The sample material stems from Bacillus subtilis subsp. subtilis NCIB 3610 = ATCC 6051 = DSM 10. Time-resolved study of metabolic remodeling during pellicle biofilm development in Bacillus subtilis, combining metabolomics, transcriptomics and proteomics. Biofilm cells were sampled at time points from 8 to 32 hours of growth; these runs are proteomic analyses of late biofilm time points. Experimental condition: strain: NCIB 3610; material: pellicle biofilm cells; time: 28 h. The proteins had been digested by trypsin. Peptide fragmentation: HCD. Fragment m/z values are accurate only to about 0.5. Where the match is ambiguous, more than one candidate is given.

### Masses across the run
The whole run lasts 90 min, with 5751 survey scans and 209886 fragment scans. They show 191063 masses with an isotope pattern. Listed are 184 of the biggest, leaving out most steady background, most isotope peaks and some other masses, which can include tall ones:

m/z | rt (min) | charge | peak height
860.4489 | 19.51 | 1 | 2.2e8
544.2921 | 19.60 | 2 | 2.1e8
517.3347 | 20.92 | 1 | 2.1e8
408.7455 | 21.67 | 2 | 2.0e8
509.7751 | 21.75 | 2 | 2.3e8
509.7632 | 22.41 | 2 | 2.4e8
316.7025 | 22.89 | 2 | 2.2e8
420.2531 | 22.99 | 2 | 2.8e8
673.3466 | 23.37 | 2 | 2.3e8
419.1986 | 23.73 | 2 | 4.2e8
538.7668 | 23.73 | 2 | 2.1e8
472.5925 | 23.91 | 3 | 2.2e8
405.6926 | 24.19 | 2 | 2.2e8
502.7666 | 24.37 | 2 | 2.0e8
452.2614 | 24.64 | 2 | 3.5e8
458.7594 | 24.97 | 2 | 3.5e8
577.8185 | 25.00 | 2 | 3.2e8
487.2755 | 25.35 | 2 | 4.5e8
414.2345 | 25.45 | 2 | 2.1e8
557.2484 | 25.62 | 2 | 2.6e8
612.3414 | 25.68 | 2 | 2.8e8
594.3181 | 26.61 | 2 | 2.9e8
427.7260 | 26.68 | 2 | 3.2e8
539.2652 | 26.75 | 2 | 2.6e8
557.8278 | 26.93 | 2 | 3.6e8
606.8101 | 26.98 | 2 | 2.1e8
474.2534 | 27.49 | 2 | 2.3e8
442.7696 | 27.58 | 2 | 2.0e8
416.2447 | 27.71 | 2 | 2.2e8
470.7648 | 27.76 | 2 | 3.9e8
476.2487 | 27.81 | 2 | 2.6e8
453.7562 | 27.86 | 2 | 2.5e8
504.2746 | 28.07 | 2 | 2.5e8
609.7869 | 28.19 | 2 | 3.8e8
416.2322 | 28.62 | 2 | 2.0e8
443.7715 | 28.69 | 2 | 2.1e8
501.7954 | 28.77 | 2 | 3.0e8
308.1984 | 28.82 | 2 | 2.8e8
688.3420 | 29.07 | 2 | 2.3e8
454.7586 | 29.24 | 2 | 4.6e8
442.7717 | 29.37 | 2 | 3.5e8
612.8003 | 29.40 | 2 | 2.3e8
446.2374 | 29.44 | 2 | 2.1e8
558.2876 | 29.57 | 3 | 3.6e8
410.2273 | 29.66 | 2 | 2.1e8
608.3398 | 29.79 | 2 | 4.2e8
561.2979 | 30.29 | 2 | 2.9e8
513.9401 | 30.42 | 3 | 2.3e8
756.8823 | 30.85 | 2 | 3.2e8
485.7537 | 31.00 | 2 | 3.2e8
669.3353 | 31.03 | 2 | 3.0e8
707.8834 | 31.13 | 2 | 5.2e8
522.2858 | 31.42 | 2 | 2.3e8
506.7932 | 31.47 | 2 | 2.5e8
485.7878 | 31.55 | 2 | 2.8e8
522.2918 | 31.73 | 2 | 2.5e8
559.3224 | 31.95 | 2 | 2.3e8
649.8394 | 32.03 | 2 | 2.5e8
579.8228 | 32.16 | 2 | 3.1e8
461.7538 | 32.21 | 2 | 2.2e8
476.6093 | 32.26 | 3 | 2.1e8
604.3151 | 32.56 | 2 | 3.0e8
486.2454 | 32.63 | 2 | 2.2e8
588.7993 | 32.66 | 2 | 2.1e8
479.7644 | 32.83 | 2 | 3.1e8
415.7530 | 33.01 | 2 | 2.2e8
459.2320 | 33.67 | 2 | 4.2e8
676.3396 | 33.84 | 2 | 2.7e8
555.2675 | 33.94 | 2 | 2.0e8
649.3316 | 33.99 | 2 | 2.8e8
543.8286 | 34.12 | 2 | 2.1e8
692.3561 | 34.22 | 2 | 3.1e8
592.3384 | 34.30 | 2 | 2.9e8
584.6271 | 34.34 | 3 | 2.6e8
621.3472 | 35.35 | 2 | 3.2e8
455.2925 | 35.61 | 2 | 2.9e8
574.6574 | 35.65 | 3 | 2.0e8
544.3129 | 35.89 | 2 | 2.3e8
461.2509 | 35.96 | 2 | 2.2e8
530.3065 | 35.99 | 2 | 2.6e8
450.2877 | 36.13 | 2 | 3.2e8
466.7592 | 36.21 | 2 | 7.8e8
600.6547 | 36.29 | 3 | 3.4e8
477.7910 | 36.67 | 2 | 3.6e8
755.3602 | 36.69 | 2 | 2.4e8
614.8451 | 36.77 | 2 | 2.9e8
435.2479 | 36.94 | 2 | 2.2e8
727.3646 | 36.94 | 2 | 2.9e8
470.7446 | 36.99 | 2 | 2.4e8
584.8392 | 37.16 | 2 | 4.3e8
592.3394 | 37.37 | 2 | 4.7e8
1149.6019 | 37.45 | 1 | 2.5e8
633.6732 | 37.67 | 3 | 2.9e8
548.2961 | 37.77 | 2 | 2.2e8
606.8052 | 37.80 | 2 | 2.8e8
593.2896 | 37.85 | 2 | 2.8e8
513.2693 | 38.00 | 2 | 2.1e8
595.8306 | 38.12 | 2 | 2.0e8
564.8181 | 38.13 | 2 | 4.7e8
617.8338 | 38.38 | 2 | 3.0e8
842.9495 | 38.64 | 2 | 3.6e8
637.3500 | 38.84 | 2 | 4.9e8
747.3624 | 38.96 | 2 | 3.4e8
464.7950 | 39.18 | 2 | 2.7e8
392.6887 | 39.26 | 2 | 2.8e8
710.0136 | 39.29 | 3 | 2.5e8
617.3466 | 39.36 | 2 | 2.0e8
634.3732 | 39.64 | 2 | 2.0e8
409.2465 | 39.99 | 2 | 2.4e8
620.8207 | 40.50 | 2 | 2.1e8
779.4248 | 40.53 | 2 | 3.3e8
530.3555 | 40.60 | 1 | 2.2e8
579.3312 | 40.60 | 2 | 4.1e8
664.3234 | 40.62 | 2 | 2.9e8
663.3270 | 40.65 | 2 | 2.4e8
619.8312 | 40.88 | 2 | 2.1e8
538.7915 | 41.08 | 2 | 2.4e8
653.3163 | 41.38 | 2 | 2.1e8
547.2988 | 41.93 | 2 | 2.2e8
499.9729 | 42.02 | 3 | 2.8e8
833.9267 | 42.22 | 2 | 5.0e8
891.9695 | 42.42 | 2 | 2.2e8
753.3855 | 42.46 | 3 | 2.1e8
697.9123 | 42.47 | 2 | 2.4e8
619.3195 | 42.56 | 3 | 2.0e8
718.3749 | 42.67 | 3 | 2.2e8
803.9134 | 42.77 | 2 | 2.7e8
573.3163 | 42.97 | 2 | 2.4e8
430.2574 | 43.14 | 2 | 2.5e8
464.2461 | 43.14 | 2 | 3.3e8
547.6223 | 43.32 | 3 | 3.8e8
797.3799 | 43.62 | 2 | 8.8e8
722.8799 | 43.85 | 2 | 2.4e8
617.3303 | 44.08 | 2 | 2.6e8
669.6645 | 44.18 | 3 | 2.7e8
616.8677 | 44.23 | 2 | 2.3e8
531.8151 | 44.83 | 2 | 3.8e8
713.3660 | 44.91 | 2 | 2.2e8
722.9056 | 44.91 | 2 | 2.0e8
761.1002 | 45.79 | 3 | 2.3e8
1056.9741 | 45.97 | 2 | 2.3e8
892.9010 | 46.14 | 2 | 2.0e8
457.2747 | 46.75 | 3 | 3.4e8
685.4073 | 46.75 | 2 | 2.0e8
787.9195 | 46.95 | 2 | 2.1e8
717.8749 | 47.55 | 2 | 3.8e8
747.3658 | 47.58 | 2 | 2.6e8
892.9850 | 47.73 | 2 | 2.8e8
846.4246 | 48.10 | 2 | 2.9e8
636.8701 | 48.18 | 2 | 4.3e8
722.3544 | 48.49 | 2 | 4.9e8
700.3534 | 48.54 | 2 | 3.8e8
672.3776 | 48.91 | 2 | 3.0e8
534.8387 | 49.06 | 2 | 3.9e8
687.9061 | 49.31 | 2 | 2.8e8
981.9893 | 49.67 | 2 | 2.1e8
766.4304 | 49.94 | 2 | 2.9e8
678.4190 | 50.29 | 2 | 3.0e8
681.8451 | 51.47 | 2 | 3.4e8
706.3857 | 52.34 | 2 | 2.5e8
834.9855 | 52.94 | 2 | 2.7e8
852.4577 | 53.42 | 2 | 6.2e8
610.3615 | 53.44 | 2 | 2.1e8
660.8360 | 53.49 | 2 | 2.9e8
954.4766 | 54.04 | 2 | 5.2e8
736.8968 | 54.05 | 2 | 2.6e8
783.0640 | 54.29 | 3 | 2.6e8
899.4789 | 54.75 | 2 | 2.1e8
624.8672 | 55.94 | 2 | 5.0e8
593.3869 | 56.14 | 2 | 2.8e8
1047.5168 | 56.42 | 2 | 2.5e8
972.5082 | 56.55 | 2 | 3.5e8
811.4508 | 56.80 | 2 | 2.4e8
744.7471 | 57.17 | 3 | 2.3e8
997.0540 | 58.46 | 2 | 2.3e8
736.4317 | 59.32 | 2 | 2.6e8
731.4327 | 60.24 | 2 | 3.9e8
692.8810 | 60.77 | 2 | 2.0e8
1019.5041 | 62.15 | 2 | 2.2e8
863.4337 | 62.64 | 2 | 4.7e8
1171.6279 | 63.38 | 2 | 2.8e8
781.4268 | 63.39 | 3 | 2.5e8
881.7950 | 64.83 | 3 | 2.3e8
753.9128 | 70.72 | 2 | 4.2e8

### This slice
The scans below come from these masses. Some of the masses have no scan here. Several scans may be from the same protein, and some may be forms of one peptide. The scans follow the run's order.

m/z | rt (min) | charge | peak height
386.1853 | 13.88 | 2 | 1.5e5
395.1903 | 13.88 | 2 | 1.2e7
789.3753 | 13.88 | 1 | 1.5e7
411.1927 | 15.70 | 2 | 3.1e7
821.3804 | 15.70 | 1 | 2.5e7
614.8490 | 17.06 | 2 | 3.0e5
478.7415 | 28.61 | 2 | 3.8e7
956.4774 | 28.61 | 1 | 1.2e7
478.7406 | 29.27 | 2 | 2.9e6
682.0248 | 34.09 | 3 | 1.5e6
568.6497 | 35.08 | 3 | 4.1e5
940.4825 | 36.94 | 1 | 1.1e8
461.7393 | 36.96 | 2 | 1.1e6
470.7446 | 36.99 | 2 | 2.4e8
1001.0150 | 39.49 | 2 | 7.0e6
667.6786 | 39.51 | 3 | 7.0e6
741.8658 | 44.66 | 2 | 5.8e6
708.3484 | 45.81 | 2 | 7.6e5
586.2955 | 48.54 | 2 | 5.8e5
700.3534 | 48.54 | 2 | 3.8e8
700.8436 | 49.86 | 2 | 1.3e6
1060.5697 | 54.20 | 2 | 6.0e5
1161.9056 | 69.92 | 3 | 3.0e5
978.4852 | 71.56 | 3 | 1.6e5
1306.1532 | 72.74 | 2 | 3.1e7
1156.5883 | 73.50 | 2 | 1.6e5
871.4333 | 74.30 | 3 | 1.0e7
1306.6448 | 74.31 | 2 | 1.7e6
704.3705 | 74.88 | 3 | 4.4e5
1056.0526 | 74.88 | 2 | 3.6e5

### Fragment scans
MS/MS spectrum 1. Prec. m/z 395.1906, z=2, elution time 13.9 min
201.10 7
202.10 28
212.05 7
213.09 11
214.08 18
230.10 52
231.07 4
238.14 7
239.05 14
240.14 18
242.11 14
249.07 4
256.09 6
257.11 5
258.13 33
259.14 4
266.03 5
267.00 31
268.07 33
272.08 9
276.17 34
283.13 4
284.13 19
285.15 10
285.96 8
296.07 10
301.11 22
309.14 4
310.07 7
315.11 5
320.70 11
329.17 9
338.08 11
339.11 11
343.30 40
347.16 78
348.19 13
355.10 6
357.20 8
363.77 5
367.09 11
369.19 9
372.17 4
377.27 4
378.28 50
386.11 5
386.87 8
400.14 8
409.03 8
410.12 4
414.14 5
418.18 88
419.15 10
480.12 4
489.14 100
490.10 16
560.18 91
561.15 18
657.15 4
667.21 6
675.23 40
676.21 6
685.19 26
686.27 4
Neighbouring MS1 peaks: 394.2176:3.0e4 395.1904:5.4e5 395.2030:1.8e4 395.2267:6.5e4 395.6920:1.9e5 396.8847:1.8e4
Best match: NDAAAAEK
Estimated confidence: 0.99
Competing matches: none found
Protein: Major biofilm matrix component (tasA, P54507)
Peaks accounted for:
m/z 202.10: a2
m/z 212.05: b2-18
m/z 213.09: b2-17
m/z 230.10: b2
m/z 276.17: y2
m/z 283.13: b3-18
m/z 284.13: b3-17
m/z 301.11: b3
m/z 329.17: y3-18 or y7-18^2
m/z 347.16: y3
m/z 355.10: b4-17
m/z 372.17: b4
m/z 400.14: y4-18
m/z 418.18: y4
m/z 419.15: y4+i
m/z 489.14: y5
m/z 490.10: y5+i
m/z 560.18: y6
m/z 561.15: y6+i
m/z 675.23: y7
m/z 676.21: y7+i

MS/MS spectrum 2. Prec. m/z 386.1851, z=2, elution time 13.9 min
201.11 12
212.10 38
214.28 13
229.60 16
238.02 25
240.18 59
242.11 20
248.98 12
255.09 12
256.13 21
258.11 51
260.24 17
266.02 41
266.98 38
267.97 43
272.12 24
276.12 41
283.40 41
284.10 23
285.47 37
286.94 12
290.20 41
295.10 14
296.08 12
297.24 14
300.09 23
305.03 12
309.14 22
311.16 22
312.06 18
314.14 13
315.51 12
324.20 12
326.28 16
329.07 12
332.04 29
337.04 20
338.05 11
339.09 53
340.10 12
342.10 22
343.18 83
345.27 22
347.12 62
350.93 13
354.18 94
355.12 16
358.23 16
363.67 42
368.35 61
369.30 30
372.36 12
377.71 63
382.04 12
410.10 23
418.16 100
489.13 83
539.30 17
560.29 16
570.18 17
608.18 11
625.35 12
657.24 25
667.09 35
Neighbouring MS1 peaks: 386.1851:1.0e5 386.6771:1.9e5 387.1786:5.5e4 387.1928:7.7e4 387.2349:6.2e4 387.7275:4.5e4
Against scan 1, this peptide measures about 18.01 Da lighter. Recurring here: that scan's y2, y3, y4, y5 and y6. Moved by the same mass: that scan's b2 to 212.10, b4 to 354.18, y7 to 657.24.
Best match: ND(-h2o)AAAAEK
Estimated confidence: 0.90
Competing matches: none found
Protein: Major biofilm matrix component (tasA, P54507)
Peaks accounted for:
m/z 212.10: b2
m/z 255.09: a3
m/z 266.02: b3-17
m/z 276.12: y2
m/z 337.04: b4-17
m/z 347.12: y3
m/z 354.18: b4
m/z 355.12: b4+i
m/z 418.16: y4
m/z 489.13: y5
m/z 560.29: y6
m/z 608.18: b7-17
m/z 625.35: b7
m/z 657.24: y7

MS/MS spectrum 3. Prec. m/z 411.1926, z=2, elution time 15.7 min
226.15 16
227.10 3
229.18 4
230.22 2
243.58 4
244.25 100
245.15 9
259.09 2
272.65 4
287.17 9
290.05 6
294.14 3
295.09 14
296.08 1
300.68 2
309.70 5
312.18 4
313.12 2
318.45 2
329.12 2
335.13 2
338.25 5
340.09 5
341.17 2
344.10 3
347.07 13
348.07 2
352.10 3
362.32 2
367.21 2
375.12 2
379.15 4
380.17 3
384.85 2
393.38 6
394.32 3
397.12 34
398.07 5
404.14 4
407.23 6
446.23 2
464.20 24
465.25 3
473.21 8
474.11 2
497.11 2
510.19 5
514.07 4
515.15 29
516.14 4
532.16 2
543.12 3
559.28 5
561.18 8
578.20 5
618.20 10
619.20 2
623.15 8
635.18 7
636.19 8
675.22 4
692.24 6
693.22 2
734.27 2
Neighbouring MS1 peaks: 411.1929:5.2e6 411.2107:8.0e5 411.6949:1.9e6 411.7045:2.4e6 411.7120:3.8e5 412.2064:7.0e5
Best match: EGGNGYPK
Estimated confidence: 0.99
Competing matches: none found
Protein: Major biofilm matrix component (tasA, P54507)
Peaks accounted for:
m/z 226.15: b3-18 or y2-18
m/z 244.25: y2 or b3
m/z 340.09: b4-18
m/z 347.07: y7^2
m/z 397.12: b5-18
m/z 407.23: y3
m/z 464.20: y4
m/z 465.25: y4+i
m/z 618.20: y6-17
m/z 619.20: y6-17+i
m/z 692.24: y7
m/z 693.22: y7+i

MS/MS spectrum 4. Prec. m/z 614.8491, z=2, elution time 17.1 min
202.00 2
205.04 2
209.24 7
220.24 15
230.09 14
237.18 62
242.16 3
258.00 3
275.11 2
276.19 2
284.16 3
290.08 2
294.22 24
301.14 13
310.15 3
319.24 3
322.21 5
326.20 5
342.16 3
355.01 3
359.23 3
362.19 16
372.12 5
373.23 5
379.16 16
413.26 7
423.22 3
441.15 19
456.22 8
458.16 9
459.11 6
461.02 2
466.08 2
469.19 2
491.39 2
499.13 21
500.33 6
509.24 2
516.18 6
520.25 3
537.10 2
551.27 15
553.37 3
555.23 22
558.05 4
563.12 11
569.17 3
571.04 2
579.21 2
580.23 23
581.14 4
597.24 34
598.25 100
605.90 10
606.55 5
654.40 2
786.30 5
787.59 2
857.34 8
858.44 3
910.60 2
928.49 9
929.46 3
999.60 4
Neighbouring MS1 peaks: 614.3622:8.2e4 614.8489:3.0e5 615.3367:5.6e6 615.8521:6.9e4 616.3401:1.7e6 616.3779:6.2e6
Best match: NDAAAAEK(but)IKK
Estimated confidence: 0.20
Competing matches: NDAAAAEKIK(but)K, probability 0.15
Protein: Major biofilm matrix component (tasA, P54507), if the peptide is right
Peaks accounted for (best match):
m/z 202.00: a2
m/z 230.09: b2
m/z 275.11: y2
m/z 284.16: b3-17
m/z 301.14: b3
m/z 355.01: b4-17
m/z 372.12: b4
m/z 605.90: precursor-18^2
m/z 857.34: y7
m/z 858.44: y7+i
m/z 910.60: y8-18
m/z 928.49: y8
m/z 929.46: y8+i
m/z 999.60: y9

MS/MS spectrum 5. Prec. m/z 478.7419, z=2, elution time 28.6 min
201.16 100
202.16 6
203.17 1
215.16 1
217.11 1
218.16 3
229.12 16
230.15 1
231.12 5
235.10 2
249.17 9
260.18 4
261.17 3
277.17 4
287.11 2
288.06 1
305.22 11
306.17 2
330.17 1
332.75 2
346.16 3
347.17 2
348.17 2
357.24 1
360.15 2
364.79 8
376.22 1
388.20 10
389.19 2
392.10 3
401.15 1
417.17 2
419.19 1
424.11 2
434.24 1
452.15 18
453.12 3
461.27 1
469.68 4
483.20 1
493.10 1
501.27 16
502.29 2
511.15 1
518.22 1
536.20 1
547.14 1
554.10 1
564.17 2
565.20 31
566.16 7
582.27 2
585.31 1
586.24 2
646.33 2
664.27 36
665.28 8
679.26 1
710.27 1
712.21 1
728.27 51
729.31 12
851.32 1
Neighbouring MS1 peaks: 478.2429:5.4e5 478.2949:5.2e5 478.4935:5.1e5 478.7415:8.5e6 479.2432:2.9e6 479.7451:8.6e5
Best match: DLYLM(ox)SAK
Estimated confidence: 0.99
Competing matches: none found
Protein: Major biofilm matrix component (tasA, P54507)
Peaks accounted for:
m/z 201.16: a2
m/z 218.16: y2
m/z 229.12: b2
m/z 287.11: y3-18
m/z 305.22: y3
m/z 364.79: y6^2
m/z 392.10: b3
m/z 452.15: y4
m/z 453.12: y4+i
m/z 469.68: precursor-18^2
m/z 565.20: y5
m/z 566.16: y5+i
m/z 728.27: y6
m/z 729.31: y6+i

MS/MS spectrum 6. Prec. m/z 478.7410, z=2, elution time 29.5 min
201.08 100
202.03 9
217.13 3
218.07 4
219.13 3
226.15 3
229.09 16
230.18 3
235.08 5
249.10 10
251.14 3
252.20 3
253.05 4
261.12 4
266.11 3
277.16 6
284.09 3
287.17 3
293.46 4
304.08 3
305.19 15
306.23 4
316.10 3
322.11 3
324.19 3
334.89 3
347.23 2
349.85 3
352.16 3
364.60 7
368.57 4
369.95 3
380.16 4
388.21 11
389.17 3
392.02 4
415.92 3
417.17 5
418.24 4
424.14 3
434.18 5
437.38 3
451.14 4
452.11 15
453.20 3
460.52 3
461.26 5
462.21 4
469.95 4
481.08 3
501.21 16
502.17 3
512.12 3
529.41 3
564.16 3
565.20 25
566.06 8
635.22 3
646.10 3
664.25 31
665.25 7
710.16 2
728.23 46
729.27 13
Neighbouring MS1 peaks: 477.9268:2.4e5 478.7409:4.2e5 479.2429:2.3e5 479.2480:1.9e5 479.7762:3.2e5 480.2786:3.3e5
The same precursor as scan 5. Recurring here: that scan's b2, b3, y2, y3, y4, y5 and y6.
Best match: DLYLM(ox)SAK
Estimated confidence: 0.99
Competing matches: none found
Protein: Major biofilm matrix component (tasA, P54507)
Peaks accounted for:
m/z 201.08: a2
m/z 218.07: y2
m/z 229.09: b2
m/z 305.19: y3
m/z 392.02: b3
m/z 452.11: y4
m/z 453.20: y4+i
m/z 565.20: y5
m/z 566.06: y5+i
m/z 728.23: y6
m/z 729.27: y6+i

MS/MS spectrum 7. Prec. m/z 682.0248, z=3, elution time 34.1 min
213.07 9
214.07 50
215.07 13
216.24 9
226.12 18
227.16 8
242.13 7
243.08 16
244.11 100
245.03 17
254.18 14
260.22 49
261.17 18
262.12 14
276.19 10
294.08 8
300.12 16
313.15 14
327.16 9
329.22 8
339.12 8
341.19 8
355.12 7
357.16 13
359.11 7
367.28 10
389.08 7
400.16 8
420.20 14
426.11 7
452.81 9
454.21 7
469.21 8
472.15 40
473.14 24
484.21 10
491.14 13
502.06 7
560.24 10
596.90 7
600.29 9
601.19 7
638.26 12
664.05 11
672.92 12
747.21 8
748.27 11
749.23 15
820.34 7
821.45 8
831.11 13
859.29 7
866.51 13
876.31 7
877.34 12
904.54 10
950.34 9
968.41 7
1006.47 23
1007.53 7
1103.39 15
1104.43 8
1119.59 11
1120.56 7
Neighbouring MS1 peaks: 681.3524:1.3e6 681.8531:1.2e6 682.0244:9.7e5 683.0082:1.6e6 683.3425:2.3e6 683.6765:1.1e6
Best match: VNVATIDGK(but)TAPEYDGVPK
Estimated confidence: 0.35
Competing matches: none found
Protein: Major biofilm matrix component (tasA, P54507), if the peptide is right
Peaks accounted for:
m/z 214.07: b2
m/z 226.12: y2-18
m/z 244.11: y2
m/z 313.15: b3
m/z 400.16: y4
m/z 452.81: y8^2
m/z 638.26: y11^2
m/z 831.11: y15^2
m/z 866.51: y16^2
m/z 904.54: y8
m/z 968.41: b9

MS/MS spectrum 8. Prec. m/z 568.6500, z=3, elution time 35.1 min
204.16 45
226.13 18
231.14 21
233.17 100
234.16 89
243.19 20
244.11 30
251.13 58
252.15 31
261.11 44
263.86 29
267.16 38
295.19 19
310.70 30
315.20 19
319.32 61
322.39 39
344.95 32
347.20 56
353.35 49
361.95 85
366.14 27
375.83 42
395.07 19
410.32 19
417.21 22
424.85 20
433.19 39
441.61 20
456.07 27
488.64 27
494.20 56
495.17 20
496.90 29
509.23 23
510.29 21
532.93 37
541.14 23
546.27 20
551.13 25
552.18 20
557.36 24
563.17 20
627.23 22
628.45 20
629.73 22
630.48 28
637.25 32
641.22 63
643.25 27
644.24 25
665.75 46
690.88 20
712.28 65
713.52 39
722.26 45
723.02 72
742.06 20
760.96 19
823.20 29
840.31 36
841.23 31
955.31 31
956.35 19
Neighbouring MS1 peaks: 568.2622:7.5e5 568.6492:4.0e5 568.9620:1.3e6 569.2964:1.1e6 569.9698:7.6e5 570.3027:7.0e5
Best match: FLNASGK(but)VNVATIDGK
Estimated confidence: 0.35
Competing matches: none found
Protein: Major biofilm matrix component (tasA, P54507), if the peptide is right
Peaks accounted for:
m/z 204.16: y2
m/z 233.17: a2
m/z 243.19: b2-18
m/z 261.11: b2
m/z 319.32: y3
m/z 347.20: a3
m/z 551.13: b10^2
m/z 629.73: y12^2
m/z 637.25: b12^2
m/z 665.75: y13^2
m/z 722.26: y14^2
m/z 742.06: b14-18^2

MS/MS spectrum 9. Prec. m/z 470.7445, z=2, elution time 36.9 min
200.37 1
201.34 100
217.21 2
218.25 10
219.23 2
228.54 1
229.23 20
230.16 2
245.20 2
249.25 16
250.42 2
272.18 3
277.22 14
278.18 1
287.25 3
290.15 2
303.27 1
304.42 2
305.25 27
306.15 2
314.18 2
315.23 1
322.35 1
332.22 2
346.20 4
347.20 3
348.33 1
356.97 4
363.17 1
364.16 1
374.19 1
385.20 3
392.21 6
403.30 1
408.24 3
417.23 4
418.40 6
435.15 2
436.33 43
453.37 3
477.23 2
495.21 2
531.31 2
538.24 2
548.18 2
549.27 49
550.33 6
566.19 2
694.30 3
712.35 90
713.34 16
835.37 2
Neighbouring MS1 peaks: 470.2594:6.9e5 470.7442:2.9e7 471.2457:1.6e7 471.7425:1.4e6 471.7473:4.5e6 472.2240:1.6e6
Relative to scan 6, this peptide measures about 15.99 Da lighter. Recurring here: scan 6's b2, b3, y2 and y3. Shifted by that mass: that scan's y4 to 436.33, y5 to 549.27, y6 to 712.35.
Best match: DLYLMSAK
Estimated confidence: 0.99
Competing matches: none found
Protein: Major biofilm matrix component (tasA, P54507)
Peaks accounted for:
m/z 201.34: a2
m/z 218.25: y2
m/z 229.23: b2
m/z 287.25: y3-18
m/z 305.25: y3
m/z 356.97: y6^2
m/z 392.21: b3
m/z 418.40: y4-18
m/z 436.33: y4
m/z 549.27: y5
m/z 550.33: y5+i
m/z 694.30: y6-18
m/z 712.35: y6
m/z 713.34: y6+i

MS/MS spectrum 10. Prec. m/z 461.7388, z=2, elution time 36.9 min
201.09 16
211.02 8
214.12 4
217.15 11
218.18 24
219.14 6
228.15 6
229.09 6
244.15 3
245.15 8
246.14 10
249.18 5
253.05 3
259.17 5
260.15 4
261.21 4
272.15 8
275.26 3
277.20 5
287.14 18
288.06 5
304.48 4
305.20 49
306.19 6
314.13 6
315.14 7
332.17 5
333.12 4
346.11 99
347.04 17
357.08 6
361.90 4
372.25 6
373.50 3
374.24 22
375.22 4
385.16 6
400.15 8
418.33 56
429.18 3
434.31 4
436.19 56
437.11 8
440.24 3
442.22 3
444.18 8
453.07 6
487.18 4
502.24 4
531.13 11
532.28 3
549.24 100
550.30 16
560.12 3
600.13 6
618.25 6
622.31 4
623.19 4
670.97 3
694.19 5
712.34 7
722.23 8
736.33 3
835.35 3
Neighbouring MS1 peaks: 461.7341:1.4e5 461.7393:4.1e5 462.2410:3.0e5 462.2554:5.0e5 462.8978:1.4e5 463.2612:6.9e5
Relative to scan 9, this peptide measures about 18.01 Da lighter. Recurring here: that scan's y2, y3, y4, y5 and y6. Shifted by that mass: scan 9's b2 to 211.02, b3 to 374.24.
Best match: D(-h2o)LYLMSAK
Estimated confidence: 0.85
Competing matches: none found
Protein: Major biofilm matrix component (tasA, P54507)
Peaks accounted for:
m/z 201.09: y2-17
m/z 211.02: b2
m/z 218.18: y2
m/z 287.14: y3-18
m/z 305.20: y3
m/z 346.11: a3
m/z 374.24: b3
m/z 375.22: b3+i
m/z 436.19: y4
m/z 437.11: y4+i
m/z 487.18: b4
m/z 549.24: y5
m/z 550.30: y5+i
m/z 618.25: b5
m/z 712.34: y6

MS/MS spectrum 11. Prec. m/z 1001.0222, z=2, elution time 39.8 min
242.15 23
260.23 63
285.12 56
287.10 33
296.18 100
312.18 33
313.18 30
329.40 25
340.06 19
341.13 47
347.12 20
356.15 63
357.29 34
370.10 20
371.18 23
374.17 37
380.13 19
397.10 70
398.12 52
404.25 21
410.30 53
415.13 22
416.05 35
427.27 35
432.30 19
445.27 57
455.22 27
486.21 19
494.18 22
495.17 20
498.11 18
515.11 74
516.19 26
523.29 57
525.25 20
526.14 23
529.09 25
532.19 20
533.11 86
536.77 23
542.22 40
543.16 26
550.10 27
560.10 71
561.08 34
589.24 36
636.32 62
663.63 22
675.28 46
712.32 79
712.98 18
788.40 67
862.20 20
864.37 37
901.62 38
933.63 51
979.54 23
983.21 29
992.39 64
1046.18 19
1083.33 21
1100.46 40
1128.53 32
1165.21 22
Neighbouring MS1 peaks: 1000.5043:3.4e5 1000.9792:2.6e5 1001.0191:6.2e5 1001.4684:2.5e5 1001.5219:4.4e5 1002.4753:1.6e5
Best match: EGGNGYPK(but)NIILDDANLK
Estimated confidence: 0.85
Competing matches: none found
Protein: Major biofilm matrix component (tasA, P54507)
Peaks accounted for:
m/z 242.15: y2-18
m/z 260.23: y2
m/z 340.06: b4-18
m/z 341.13: b4-17
m/z 356.15: y3-18
m/z 374.17: y3
m/z 397.10: b5-18
m/z 415.13: b5
m/z 427.27: y4-18
m/z 445.27: y4
m/z 494.18: b9^2
m/z 560.10: b6-18 or y5
m/z 675.28: y6 or b7
m/z 788.40: y7
m/z 901.62: y8
m/z 992.39: precursor-18^2
m/z 1100.46: b10
m/z 1128.53: y10

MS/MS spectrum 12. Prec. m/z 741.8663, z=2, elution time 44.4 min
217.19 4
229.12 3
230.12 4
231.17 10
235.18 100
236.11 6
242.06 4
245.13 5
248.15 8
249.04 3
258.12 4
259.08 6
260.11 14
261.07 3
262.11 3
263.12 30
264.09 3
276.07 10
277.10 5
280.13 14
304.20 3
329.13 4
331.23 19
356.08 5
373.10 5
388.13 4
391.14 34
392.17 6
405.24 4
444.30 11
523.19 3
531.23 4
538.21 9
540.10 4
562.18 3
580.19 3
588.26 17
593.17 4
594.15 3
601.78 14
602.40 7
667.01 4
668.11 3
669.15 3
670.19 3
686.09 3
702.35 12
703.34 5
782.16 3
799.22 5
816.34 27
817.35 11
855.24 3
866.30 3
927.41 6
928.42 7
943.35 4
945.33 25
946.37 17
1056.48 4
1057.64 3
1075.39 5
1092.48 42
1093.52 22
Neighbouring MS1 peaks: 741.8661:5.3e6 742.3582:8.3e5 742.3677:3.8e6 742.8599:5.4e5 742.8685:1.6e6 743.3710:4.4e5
Best match: DFQFENNGSLAIK
Estimated confidence: 0.99
Competing matches: none found
Protein: Major biofilm matrix component (tasA, P54507)
Peaks accounted for:
m/z 235.18: a2
m/z 242.06: y2-18
m/z 245.13: b2-18
m/z 260.11: y2
m/z 263.12: b2
m/z 331.23: y3
m/z 373.10: b3-18
m/z 391.14: b3
m/z 392.17: b3+i
m/z 444.30: y4
m/z 531.23: y5
m/z 538.21: b4
m/z 588.26: y6
m/z 601.78: y11-18^2
m/z 702.35: y7
m/z 703.34: y7+i
m/z 816.34: y8
m/z 817.35: y8+i
m/z 927.41: y9-18
m/z 928.42: y9-17
m/z 945.33: y9
m/z 946.37: y9+i
m/z 1075.39: y10-17
m/z 1092.48: y10
m/z 1093.52: y10+i

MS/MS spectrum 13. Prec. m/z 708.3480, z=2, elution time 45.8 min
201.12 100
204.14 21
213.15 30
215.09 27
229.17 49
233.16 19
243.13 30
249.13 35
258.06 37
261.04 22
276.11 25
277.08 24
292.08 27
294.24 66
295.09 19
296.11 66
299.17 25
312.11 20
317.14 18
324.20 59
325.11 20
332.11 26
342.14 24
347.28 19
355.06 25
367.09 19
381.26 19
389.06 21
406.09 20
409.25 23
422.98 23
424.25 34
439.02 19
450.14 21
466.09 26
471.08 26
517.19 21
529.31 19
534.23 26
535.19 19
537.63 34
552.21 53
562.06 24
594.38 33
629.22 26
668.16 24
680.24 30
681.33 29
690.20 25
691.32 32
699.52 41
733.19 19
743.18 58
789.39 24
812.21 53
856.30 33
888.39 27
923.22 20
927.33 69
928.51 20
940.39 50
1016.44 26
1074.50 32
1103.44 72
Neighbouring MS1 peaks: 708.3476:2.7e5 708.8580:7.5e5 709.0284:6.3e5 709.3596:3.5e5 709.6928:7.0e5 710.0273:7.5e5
Best match: EVLM(ox)ALNYGDFK
Estimated confidence: 0.99
Competing matches: none found
Protein: Major biofilm matrix component (tasA, P54507)
Peaks accounted for:
m/z 201.12: a2
m/z 229.17: b2
m/z 276.11: y2-18
m/z 294.24: y2
m/z 324.20: b3-18
m/z 342.14: b3
m/z 409.25: y3
m/z 466.09: y4
m/z 471.08: b4-18
m/z 537.63: y9^2
m/z 594.38: y10^2
m/z 629.22: y5
m/z 699.52: precursor-18^2
m/z 743.18: y6
m/z 856.30: y7
m/z 927.33: y8
m/z 928.51: y8+i
m/z 1074.50: y9

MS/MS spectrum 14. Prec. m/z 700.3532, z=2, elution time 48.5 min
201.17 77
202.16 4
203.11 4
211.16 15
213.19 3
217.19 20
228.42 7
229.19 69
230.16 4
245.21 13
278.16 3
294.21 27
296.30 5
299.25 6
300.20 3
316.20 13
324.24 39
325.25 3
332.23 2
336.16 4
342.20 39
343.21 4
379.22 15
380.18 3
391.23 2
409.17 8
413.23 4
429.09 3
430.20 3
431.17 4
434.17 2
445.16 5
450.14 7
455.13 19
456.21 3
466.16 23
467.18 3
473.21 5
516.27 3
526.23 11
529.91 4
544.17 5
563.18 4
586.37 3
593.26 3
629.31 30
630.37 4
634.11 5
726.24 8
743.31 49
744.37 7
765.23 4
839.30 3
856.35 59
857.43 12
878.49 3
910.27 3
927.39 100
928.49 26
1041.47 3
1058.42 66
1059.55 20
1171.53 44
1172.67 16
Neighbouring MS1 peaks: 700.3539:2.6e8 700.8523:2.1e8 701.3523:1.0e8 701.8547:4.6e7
Against scan 13, the neutral mass is about 15.99 Da lighter. Shared peaks include scan 13's b3, y2, y3, y4, y5, y6, y7 and y8. Shifted by that mass, divided by the ion's charge: that scan's y9 to 1058.42, y9^2 to 529.91, y10^2 to 586.37.
Best match: EVLMALNYGDFK
Estimated confidence: 0.99
Competing matches: none found
Protein: Major biofilm matrix component (tasA, P54507)
Peaks accounted for:
m/z 201.17: a2
m/z 211.16: b2-18
m/z 229.19: b2
m/z 294.21: y2
m/z 324.24: b3-18
m/z 342.20: b3
m/z 391.23: y3-18
m/z 409.17: y3
m/z 445.16: a4
m/z 455.13: b4-18
m/z 466.16: y4
m/z 467.18: y4+i
m/z 473.21: b4
m/z 516.27: a5
m/z 526.23: b5-18
m/z 529.91: y9^2
m/z 544.17: b5
m/z 586.37: y10^2
m/z 629.31: y5
m/z 630.37: y5+i
m/z 726.24: y6-17
m/z 743.31: y6
m/z 744.37: y6+i
m/z 839.30: y7-17
m/z 856.35: y7
m/z 857.43: y7+i
m/z 927.39: y8
m/z 928.49: y8+i
m/z 1041.47: y9-17
m/z 1058.42: y9
m/z 1059.55: y9+i
m/z 1171.53: y10
m/z 1172.67: y10+i

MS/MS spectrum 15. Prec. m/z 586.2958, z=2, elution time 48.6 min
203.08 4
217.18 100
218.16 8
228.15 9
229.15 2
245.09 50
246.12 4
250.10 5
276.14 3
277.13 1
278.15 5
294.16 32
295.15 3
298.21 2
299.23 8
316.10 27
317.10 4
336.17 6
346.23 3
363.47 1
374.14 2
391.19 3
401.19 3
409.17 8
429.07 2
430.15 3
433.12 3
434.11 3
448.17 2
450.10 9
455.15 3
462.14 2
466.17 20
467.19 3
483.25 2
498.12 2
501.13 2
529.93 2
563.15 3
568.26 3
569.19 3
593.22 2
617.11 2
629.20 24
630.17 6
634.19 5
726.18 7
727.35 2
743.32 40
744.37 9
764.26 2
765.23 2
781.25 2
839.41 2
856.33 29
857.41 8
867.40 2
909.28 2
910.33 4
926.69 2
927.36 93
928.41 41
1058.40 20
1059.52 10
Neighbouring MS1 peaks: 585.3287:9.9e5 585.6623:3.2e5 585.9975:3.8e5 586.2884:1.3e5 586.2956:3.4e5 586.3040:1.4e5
Relative to scan 14, this peptide measures about 228.11 Da lighter. The two peak together, so the shorter may have broken off the longer in the ion source. Recurring here: scan 14's y2, y3, y4, y5, y6, y7, y8 and y9. Moved by the same mass: that scan's b4 to 245.09 (b2 here), b5 to 316.10 (b3 here).
Best match: LMALNYGDFK
Estimated confidence: 0.99
Competing matches: none found
Protein: Major biofilm matrix component (tasA, P54507)
Peaks accounted for:
m/z 217.18: a2
m/z 245.09: b2
m/z 276.14: y2-18
m/z 294.16: y2
m/z 316.10: b3
m/z 391.19: y3-18
m/z 401.19: a4
m/z 409.17: y3
m/z 466.17: y4
m/z 467.19: y4+i
m/z 629.20: y5
m/z 630.17: y5+i
m/z 726.18: y6-17
m/z 727.35: y6-17+i
m/z 743.32: y6
m/z 744.37: y6+i
m/z 839.41: y7-17
m/z 856.33: y7
m/z 857.41: y7+i
m/z 910.33: y8-17
m/z 927.36: y8
m/z 928.41: y8+i
m/z 1058.40: y9
m/z 1059.52: y9+i

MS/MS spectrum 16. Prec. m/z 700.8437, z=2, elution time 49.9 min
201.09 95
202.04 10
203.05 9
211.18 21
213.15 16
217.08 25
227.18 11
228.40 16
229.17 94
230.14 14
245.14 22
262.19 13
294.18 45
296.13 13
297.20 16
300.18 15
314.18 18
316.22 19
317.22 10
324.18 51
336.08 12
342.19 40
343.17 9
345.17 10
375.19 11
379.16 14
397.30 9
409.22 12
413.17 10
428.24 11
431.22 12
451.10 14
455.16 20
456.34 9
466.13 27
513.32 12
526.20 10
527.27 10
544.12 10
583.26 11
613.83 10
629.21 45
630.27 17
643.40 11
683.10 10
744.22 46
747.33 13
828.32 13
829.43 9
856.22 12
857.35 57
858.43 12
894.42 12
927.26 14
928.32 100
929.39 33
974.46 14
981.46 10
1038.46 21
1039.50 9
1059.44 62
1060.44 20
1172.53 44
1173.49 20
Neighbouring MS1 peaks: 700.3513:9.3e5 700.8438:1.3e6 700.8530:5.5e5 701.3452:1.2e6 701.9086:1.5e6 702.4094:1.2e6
Relative to scan 14, the neutral mass is about 0.98 Da heavier. Recurring here: that scan's b2, b3, b5, y2, y3, y4 and y5.
Best match: EVLMALN(deam)YGDFK
Estimated confidence: 0.98
Competing matches: none found
Protein: Major biofilm matrix component (tasA, P54507)
Peaks accounted for:
m/z 201.09: a2
m/z 229.17: b2
m/z 294.18: y2
m/z 314.18: a3
m/z 324.18: b3-18
m/z 342.19: b3
m/z 409.22: y3
m/z 455.16: b4-18
m/z 466.13: y4
m/z 526.20: b5-18
m/z 544.12: b5
m/z 629.21: y5
m/z 630.27: y5+i
m/z 744.22: y6
m/z 857.35: y7
m/z 858.43: y7+i
m/z 928.32: y8
m/z 929.39: y8+i
m/z 974.46: b9-18
m/z 1059.44: y9
m/z 1060.44: y9+i
m/z 1172.53: y10
m/z 1173.49: y10+i

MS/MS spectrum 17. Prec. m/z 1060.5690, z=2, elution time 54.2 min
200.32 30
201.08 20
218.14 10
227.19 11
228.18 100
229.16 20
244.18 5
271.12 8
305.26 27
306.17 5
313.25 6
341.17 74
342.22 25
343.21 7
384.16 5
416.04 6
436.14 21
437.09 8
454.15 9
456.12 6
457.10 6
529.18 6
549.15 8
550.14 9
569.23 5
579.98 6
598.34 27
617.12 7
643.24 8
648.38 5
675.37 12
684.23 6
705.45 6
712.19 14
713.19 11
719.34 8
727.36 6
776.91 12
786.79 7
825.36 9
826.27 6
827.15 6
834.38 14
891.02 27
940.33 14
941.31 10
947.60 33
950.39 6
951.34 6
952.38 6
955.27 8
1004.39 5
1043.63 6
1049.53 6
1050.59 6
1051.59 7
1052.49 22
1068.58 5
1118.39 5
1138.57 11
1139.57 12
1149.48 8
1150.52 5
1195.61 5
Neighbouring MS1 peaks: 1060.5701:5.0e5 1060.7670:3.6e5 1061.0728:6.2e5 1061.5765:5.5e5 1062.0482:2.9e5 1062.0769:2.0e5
Best match: NIILDDANLK(but)DLYLMSAK
Estimated confidence: 0.50
Competing matches: none found
Protein: Major biofilm matrix component (tasA, P54507), if the peptide is right
Peaks accounted for:
m/z 200.32: a2 or y2-18
m/z 218.14: y2
m/z 228.18: b2
m/z 305.26: y3
m/z 313.25: a3
m/z 341.17: b3
m/z 436.14: y4 or b4-18
m/z 454.15: b4
m/z 549.15: y5
m/z 569.23: b5
m/z 684.23: b6
m/z 712.19: y6
m/z 727.36: a7
m/z 825.36: y7
m/z 940.33: y8
m/z 941.31: y8+i
m/z 1051.59: precursor-18^2
m/z 1138.57: y9

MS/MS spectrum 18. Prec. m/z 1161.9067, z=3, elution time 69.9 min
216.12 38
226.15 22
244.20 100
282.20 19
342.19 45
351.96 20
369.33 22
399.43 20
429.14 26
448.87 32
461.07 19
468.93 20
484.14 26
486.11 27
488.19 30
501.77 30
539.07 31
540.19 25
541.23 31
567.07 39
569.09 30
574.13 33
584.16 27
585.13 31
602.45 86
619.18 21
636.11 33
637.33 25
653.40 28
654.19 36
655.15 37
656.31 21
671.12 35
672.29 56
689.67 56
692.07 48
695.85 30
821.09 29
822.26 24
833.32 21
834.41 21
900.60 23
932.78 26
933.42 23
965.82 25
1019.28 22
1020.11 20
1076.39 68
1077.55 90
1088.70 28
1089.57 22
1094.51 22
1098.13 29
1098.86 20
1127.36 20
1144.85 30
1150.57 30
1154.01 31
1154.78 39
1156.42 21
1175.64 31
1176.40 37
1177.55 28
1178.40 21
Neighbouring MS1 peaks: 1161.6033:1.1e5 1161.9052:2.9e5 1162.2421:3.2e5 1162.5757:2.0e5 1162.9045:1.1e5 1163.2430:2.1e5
Best match: ANGGSNTSPEDFLSQFEVTLLTVGK(but)EGGNGYPK
Estimated confidence: 0.40
Competing matches: none found
Protein: Major biofilm matrix component (tasA, P54507), if the peptide is right
Peaks accounted for:
m/z 226.15: b3-17 or y2-18
m/z 244.20: y2
m/z 282.20: b4-18
m/z 369.33: b5-18
m/z 484.14: b6-17
m/z 539.07: y10^2
m/z 602.45: b7
m/z 692.07: y7
m/z 1076.39: y10
m/z 1088.70: y20-18^2
m/z 1154.01: y21^2
m/z 1175.64: y11

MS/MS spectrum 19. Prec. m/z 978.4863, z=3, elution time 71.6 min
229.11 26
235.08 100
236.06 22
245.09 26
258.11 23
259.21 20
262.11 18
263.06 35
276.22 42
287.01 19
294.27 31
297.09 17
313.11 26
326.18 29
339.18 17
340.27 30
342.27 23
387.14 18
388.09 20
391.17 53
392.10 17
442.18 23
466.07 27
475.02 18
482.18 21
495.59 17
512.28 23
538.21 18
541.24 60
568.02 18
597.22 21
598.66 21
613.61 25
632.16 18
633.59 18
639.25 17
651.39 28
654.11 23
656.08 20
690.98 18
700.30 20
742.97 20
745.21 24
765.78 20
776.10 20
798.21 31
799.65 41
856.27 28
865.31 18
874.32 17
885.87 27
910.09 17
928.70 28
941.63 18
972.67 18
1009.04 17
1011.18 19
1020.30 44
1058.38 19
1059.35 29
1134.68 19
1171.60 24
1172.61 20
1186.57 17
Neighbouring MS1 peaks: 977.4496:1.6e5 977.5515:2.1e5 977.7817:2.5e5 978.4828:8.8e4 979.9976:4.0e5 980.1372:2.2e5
Relative to scan 12, this peptide measures about 1450.72 Da heavier. Shared peaks include that scan's b2, b3 and b4.
Best match: DFQFENNGSLAIK(but)EVLMALNYGDFK
Estimated confidence: 0.60
Competing matches: none found
Protein: Major biofilm matrix component (tasA, P54507), if the peptide is right
Peaks accounted for:
m/z 235.08: a2
m/z 245.09: b2-18
m/z 263.06: b2
m/z 276.22: y2-18
m/z 294.27: y2
m/z 391.17: b3
m/z 392.10: b3+i
m/z 466.07: y4
m/z 538.21: b4
m/z 700.30: y12^2
m/z 799.65: y13^2 or y21^3
m/z 856.27: y7 or y14^2
m/z 972.67: precursor-18^3
m/z 1020.30: y18^2
m/z 1058.38: y9
m/z 1171.60: y10
m/z 1172.61: y10+i

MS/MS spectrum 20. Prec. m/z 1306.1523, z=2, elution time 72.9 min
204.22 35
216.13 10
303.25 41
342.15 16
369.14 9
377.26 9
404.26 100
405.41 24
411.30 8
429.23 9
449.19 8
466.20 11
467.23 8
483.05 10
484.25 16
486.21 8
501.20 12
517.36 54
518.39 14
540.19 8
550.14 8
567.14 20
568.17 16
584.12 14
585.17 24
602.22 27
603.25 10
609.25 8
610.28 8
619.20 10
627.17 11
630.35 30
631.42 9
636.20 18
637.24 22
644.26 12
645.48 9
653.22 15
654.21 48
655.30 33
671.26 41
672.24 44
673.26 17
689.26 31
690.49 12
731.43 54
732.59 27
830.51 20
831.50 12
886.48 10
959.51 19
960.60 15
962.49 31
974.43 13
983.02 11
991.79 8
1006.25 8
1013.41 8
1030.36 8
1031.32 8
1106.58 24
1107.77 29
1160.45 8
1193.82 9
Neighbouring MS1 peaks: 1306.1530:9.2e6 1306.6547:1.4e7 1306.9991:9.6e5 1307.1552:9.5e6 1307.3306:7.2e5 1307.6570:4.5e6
Best match: ANGGSNTSPEDFLSQFEVTLLTVGK
Estimated confidence: 0.99
Competing matches: none found
Protein: Major biofilm matrix component (tasA, P54507)
Peaks accounted for:
m/z 204.22: y2
m/z 303.25: y3
m/z 369.14: b5-18
m/z 404.26: y4
m/z 405.41: y4+i
m/z 484.25: b6-17
m/z 501.20: b6
m/z 517.36: y5
m/z 518.39: y5+i
m/z 585.17: b7-17
m/z 602.22: b7
m/z 603.25: b7+i
m/z 630.35: y6
m/z 631.42: y6+i
m/z 671.26: b8-18
m/z 672.24: b8-17
m/z 673.26: b8-17+i
m/z 689.26: b8
m/z 731.43: y7
m/z 732.59: y7+i
m/z 830.51: y8
m/z 831.50: y8+i
m/z 959.51: y9
m/z 962.49: y17^2
m/z 1013.41: b11-17
m/z 1030.36: b11
m/z 1106.58: y10
m/z 1160.45: b12-17

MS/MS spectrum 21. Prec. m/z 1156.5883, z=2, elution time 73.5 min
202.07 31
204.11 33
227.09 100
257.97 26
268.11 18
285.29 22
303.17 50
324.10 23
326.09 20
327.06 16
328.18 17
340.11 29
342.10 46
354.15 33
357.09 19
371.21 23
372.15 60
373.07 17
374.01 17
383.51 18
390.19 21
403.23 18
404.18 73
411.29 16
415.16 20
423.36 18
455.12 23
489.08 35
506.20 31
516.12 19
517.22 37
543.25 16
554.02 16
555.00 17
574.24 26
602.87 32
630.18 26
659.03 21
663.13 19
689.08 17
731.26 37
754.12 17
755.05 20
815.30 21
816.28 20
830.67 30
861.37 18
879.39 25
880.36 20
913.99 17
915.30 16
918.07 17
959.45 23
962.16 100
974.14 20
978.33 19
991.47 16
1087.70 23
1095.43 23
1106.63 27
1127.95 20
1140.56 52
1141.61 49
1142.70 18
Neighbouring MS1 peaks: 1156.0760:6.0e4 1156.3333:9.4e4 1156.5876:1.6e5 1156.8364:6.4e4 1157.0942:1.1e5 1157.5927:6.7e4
Relative to scan 20, the neutral mass is about 299.13 Da lighter. Recurring here: that scan's y2, y4, y5, y6, y8, y9, y10 and y17^2. Moved by the same mass: scan 20's b6 to 202.07 (b2 here), b8 to 390.19 (b4 here), b11 to 731.26 (b7 here).
Best match: SNTSPEDFLSQFEVTLLTVGK
Estimated confidence: 0.99
Competing matches: none found
Protein: Major biofilm matrix component (tasA, P54507)
Peaks accounted for:
m/z 202.07: b2
m/z 204.11: y2
m/z 285.29: y3-18 or b3-18
m/z 303.17: y3 or b3
m/z 372.15: b4-18
m/z 390.19: b4
m/z 404.18: y4
m/z 517.22: y5
m/z 554.02: y10^2
m/z 630.18: y6
m/z 731.26: b7
m/z 830.67: y8
m/z 861.37: b8-17
m/z 959.45: y9
m/z 962.16: y17^2
m/z 991.47: b9
m/z 1106.63: y10

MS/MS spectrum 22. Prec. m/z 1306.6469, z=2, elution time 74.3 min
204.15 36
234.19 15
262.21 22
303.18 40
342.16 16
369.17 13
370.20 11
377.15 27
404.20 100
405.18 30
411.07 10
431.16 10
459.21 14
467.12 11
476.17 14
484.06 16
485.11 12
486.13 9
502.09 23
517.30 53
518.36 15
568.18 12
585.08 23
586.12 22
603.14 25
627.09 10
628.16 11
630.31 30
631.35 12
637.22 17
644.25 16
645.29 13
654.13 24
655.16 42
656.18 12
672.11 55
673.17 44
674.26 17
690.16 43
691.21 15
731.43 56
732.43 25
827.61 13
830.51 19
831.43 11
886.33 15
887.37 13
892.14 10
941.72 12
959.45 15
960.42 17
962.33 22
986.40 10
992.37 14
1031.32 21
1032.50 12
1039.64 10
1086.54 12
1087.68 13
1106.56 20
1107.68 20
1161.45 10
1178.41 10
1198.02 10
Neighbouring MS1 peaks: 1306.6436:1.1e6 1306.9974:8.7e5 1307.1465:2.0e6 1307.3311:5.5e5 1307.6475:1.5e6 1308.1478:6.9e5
Compared with scan 20, this peptide measures about 0.99 Da heavier. The peaks in common include that scan's y3, y4, y5, y6, y7, y8, y9 and y10.
Best match: AN(deam)GGSNTSPEDFLSQFEVTLLTVGK
Estimated confidence: 0.85
Competing matches: ANGGSN(deam)TSPEDFLSQFEVTLLTVGK, probability 0.10
Protein: Major biofilm matrix component (tasA, P54507)
Peaks accounted for (best match):
m/z 204.15: y2
m/z 303.18: y3
m/z 404.20: y4
m/z 405.18: y4+i
m/z 484.06: b6-18
m/z 502.09: b6
m/z 517.30: y5
m/z 518.36: y5+i
m/z 585.08: b7-18
m/z 603.14: b7
m/z 630.31: y6
m/z 631.35: y6+i
m/z 672.11: b8-18
m/z 690.16: b8
m/z 691.21: b8+i
m/z 731.43: y7
m/z 732.43: y7+i
m/z 830.51: y8
m/z 831.43: y8+i
m/z 959.45: y9
m/z 1031.32: b11
m/z 1032.50: b11+i
m/z 1106.56: y10
m/z 1161.45: b12-17
m/z 1178.41: b12

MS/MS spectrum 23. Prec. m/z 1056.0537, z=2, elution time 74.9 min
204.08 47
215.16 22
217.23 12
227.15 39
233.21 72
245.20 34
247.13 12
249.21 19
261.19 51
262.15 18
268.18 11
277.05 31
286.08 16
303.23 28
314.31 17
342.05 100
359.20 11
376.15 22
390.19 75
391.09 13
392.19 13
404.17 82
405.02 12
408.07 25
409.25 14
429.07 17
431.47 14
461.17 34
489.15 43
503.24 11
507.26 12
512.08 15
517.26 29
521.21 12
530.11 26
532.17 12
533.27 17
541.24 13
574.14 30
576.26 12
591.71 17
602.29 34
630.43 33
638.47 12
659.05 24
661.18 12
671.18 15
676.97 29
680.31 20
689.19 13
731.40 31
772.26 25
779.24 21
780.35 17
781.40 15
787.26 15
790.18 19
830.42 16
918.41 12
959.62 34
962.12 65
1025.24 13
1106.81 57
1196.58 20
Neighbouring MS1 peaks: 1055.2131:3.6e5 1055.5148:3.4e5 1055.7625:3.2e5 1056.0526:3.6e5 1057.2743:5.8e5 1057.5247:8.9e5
Against scan 21, the neutral mass is about 201.07 Da lighter. The peaks in common include that scan's y2, y4, y5, y6, y8, y9, y10 and y17^2. Shifted by that mass: that scan's b7 to 530.11 (b5 here), b9 to 790.18 (b7 here).
Best match: TSPEDFLSQFEVTLLTVGK
Estimated confidence: 0.99
Competing matches: none found
Protein: Major biofilm matrix component (tasA, P54507)
Peaks accounted for:
m/z 204.08: y2
m/z 268.18: b3-18
m/z 286.08: b3
m/z 303.23: y3
m/z 404.17: y4
m/z 405.02: y4+i
m/z 512.08: b5-18
m/z 517.26: y5
m/z 530.11: b5
m/z 630.43: y6
m/z 676.97: b6
m/z 731.40: y7
m/z 772.26: b7-18
m/z 790.18: b7
m/z 830.42: y8
m/z 959.62: y9
m/z 962.12: y17^2
m/z 1106.81: y10

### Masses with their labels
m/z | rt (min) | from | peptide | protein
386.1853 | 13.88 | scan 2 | ND(-h2o)AAAAEK | tasA
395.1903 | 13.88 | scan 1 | NDAAAAEK | tasA
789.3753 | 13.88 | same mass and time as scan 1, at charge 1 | NDAAAAEK | tasA
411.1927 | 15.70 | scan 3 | EGGNGYPK | tasA
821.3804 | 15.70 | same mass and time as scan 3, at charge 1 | EGGNGYPK | tasA
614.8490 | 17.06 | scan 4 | NDAAAAEK(but)IKK (only a guess) | tasA, if the peptide is right
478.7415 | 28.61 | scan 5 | DLYLM(ox)SAK | tasA
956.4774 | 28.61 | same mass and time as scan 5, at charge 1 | DLYLM(ox)SAK | tasA
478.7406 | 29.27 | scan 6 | DLYLM(ox)SAK | tasA
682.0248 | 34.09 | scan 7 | VNVATIDGK(but)TAPEYDGVPK (only a guess) | tasA, if the peptide is right
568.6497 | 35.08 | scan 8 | FLNASGK(but)VNVATIDGK (only a guess) | tasA, if the peptide is right
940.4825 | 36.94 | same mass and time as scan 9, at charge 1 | DLYLMSAK | tasA
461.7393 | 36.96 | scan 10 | D(-h2o)LYLMSAK | tasA
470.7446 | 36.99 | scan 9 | DLYLMSAK | tasA
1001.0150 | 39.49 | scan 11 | EGGNGYPK(but)NIILDDANLK | tasA
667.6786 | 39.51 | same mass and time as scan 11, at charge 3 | EGGNGYPK(but)NIILDDANLK | tasA
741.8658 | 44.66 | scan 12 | DFQFENNGSLAIK | tasA
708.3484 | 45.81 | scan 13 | EVLM(ox)ALNYGDFK | tasA
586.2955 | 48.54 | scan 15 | LMALNYGDFK | tasA
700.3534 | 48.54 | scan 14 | EVLMALNYGDFK | tasA
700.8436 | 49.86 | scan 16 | EVLMALN(deam)YGDFK | tasA
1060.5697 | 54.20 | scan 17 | NIILDDANLK(but)DLYLMSAK (only a guess) | tasA, if the peptide is right
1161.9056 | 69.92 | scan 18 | ANGGSNTSPEDFLSQFEVTLLTVGK(but)EGGNGYPK (only a guess) | tasA, if the peptide is right
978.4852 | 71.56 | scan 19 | DFQFENNGSLAIK(but)EVLMALNYGDFK (uncertain) | tasA, if the peptide is right
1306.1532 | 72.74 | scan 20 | ANGGSNTSPEDFLSQFEVTLLTVGK | tasA
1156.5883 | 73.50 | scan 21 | SNTSPEDFLSQFEVTLLTVGK | tasA
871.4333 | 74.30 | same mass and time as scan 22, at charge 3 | AN(deam)GGSNTSPEDFLSQFEVTLLTVGK (site uncertain) | tasA
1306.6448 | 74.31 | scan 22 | AN(deam)GGSNTSPEDFLSQFEVTLLTVGK (site uncertain) | tasA
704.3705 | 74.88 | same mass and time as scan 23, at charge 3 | TSPEDFLSQFEVTLLTVGK | tasA
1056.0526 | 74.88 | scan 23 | TSPEDFLSQFEVTLLTVGK | tasA

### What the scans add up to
- Scans 1, 2, 3, 5, 6, 9, 10, 11, 12, 13, 14, 15, 16, 20, 21, 22 and 23: 10 peptides of Major biofilm matrix component (tasA, P54507). These scans cover residues 69-152 of its 261 residues. Scans 4, 7, 8, 17, 18 and 19 may belong here too.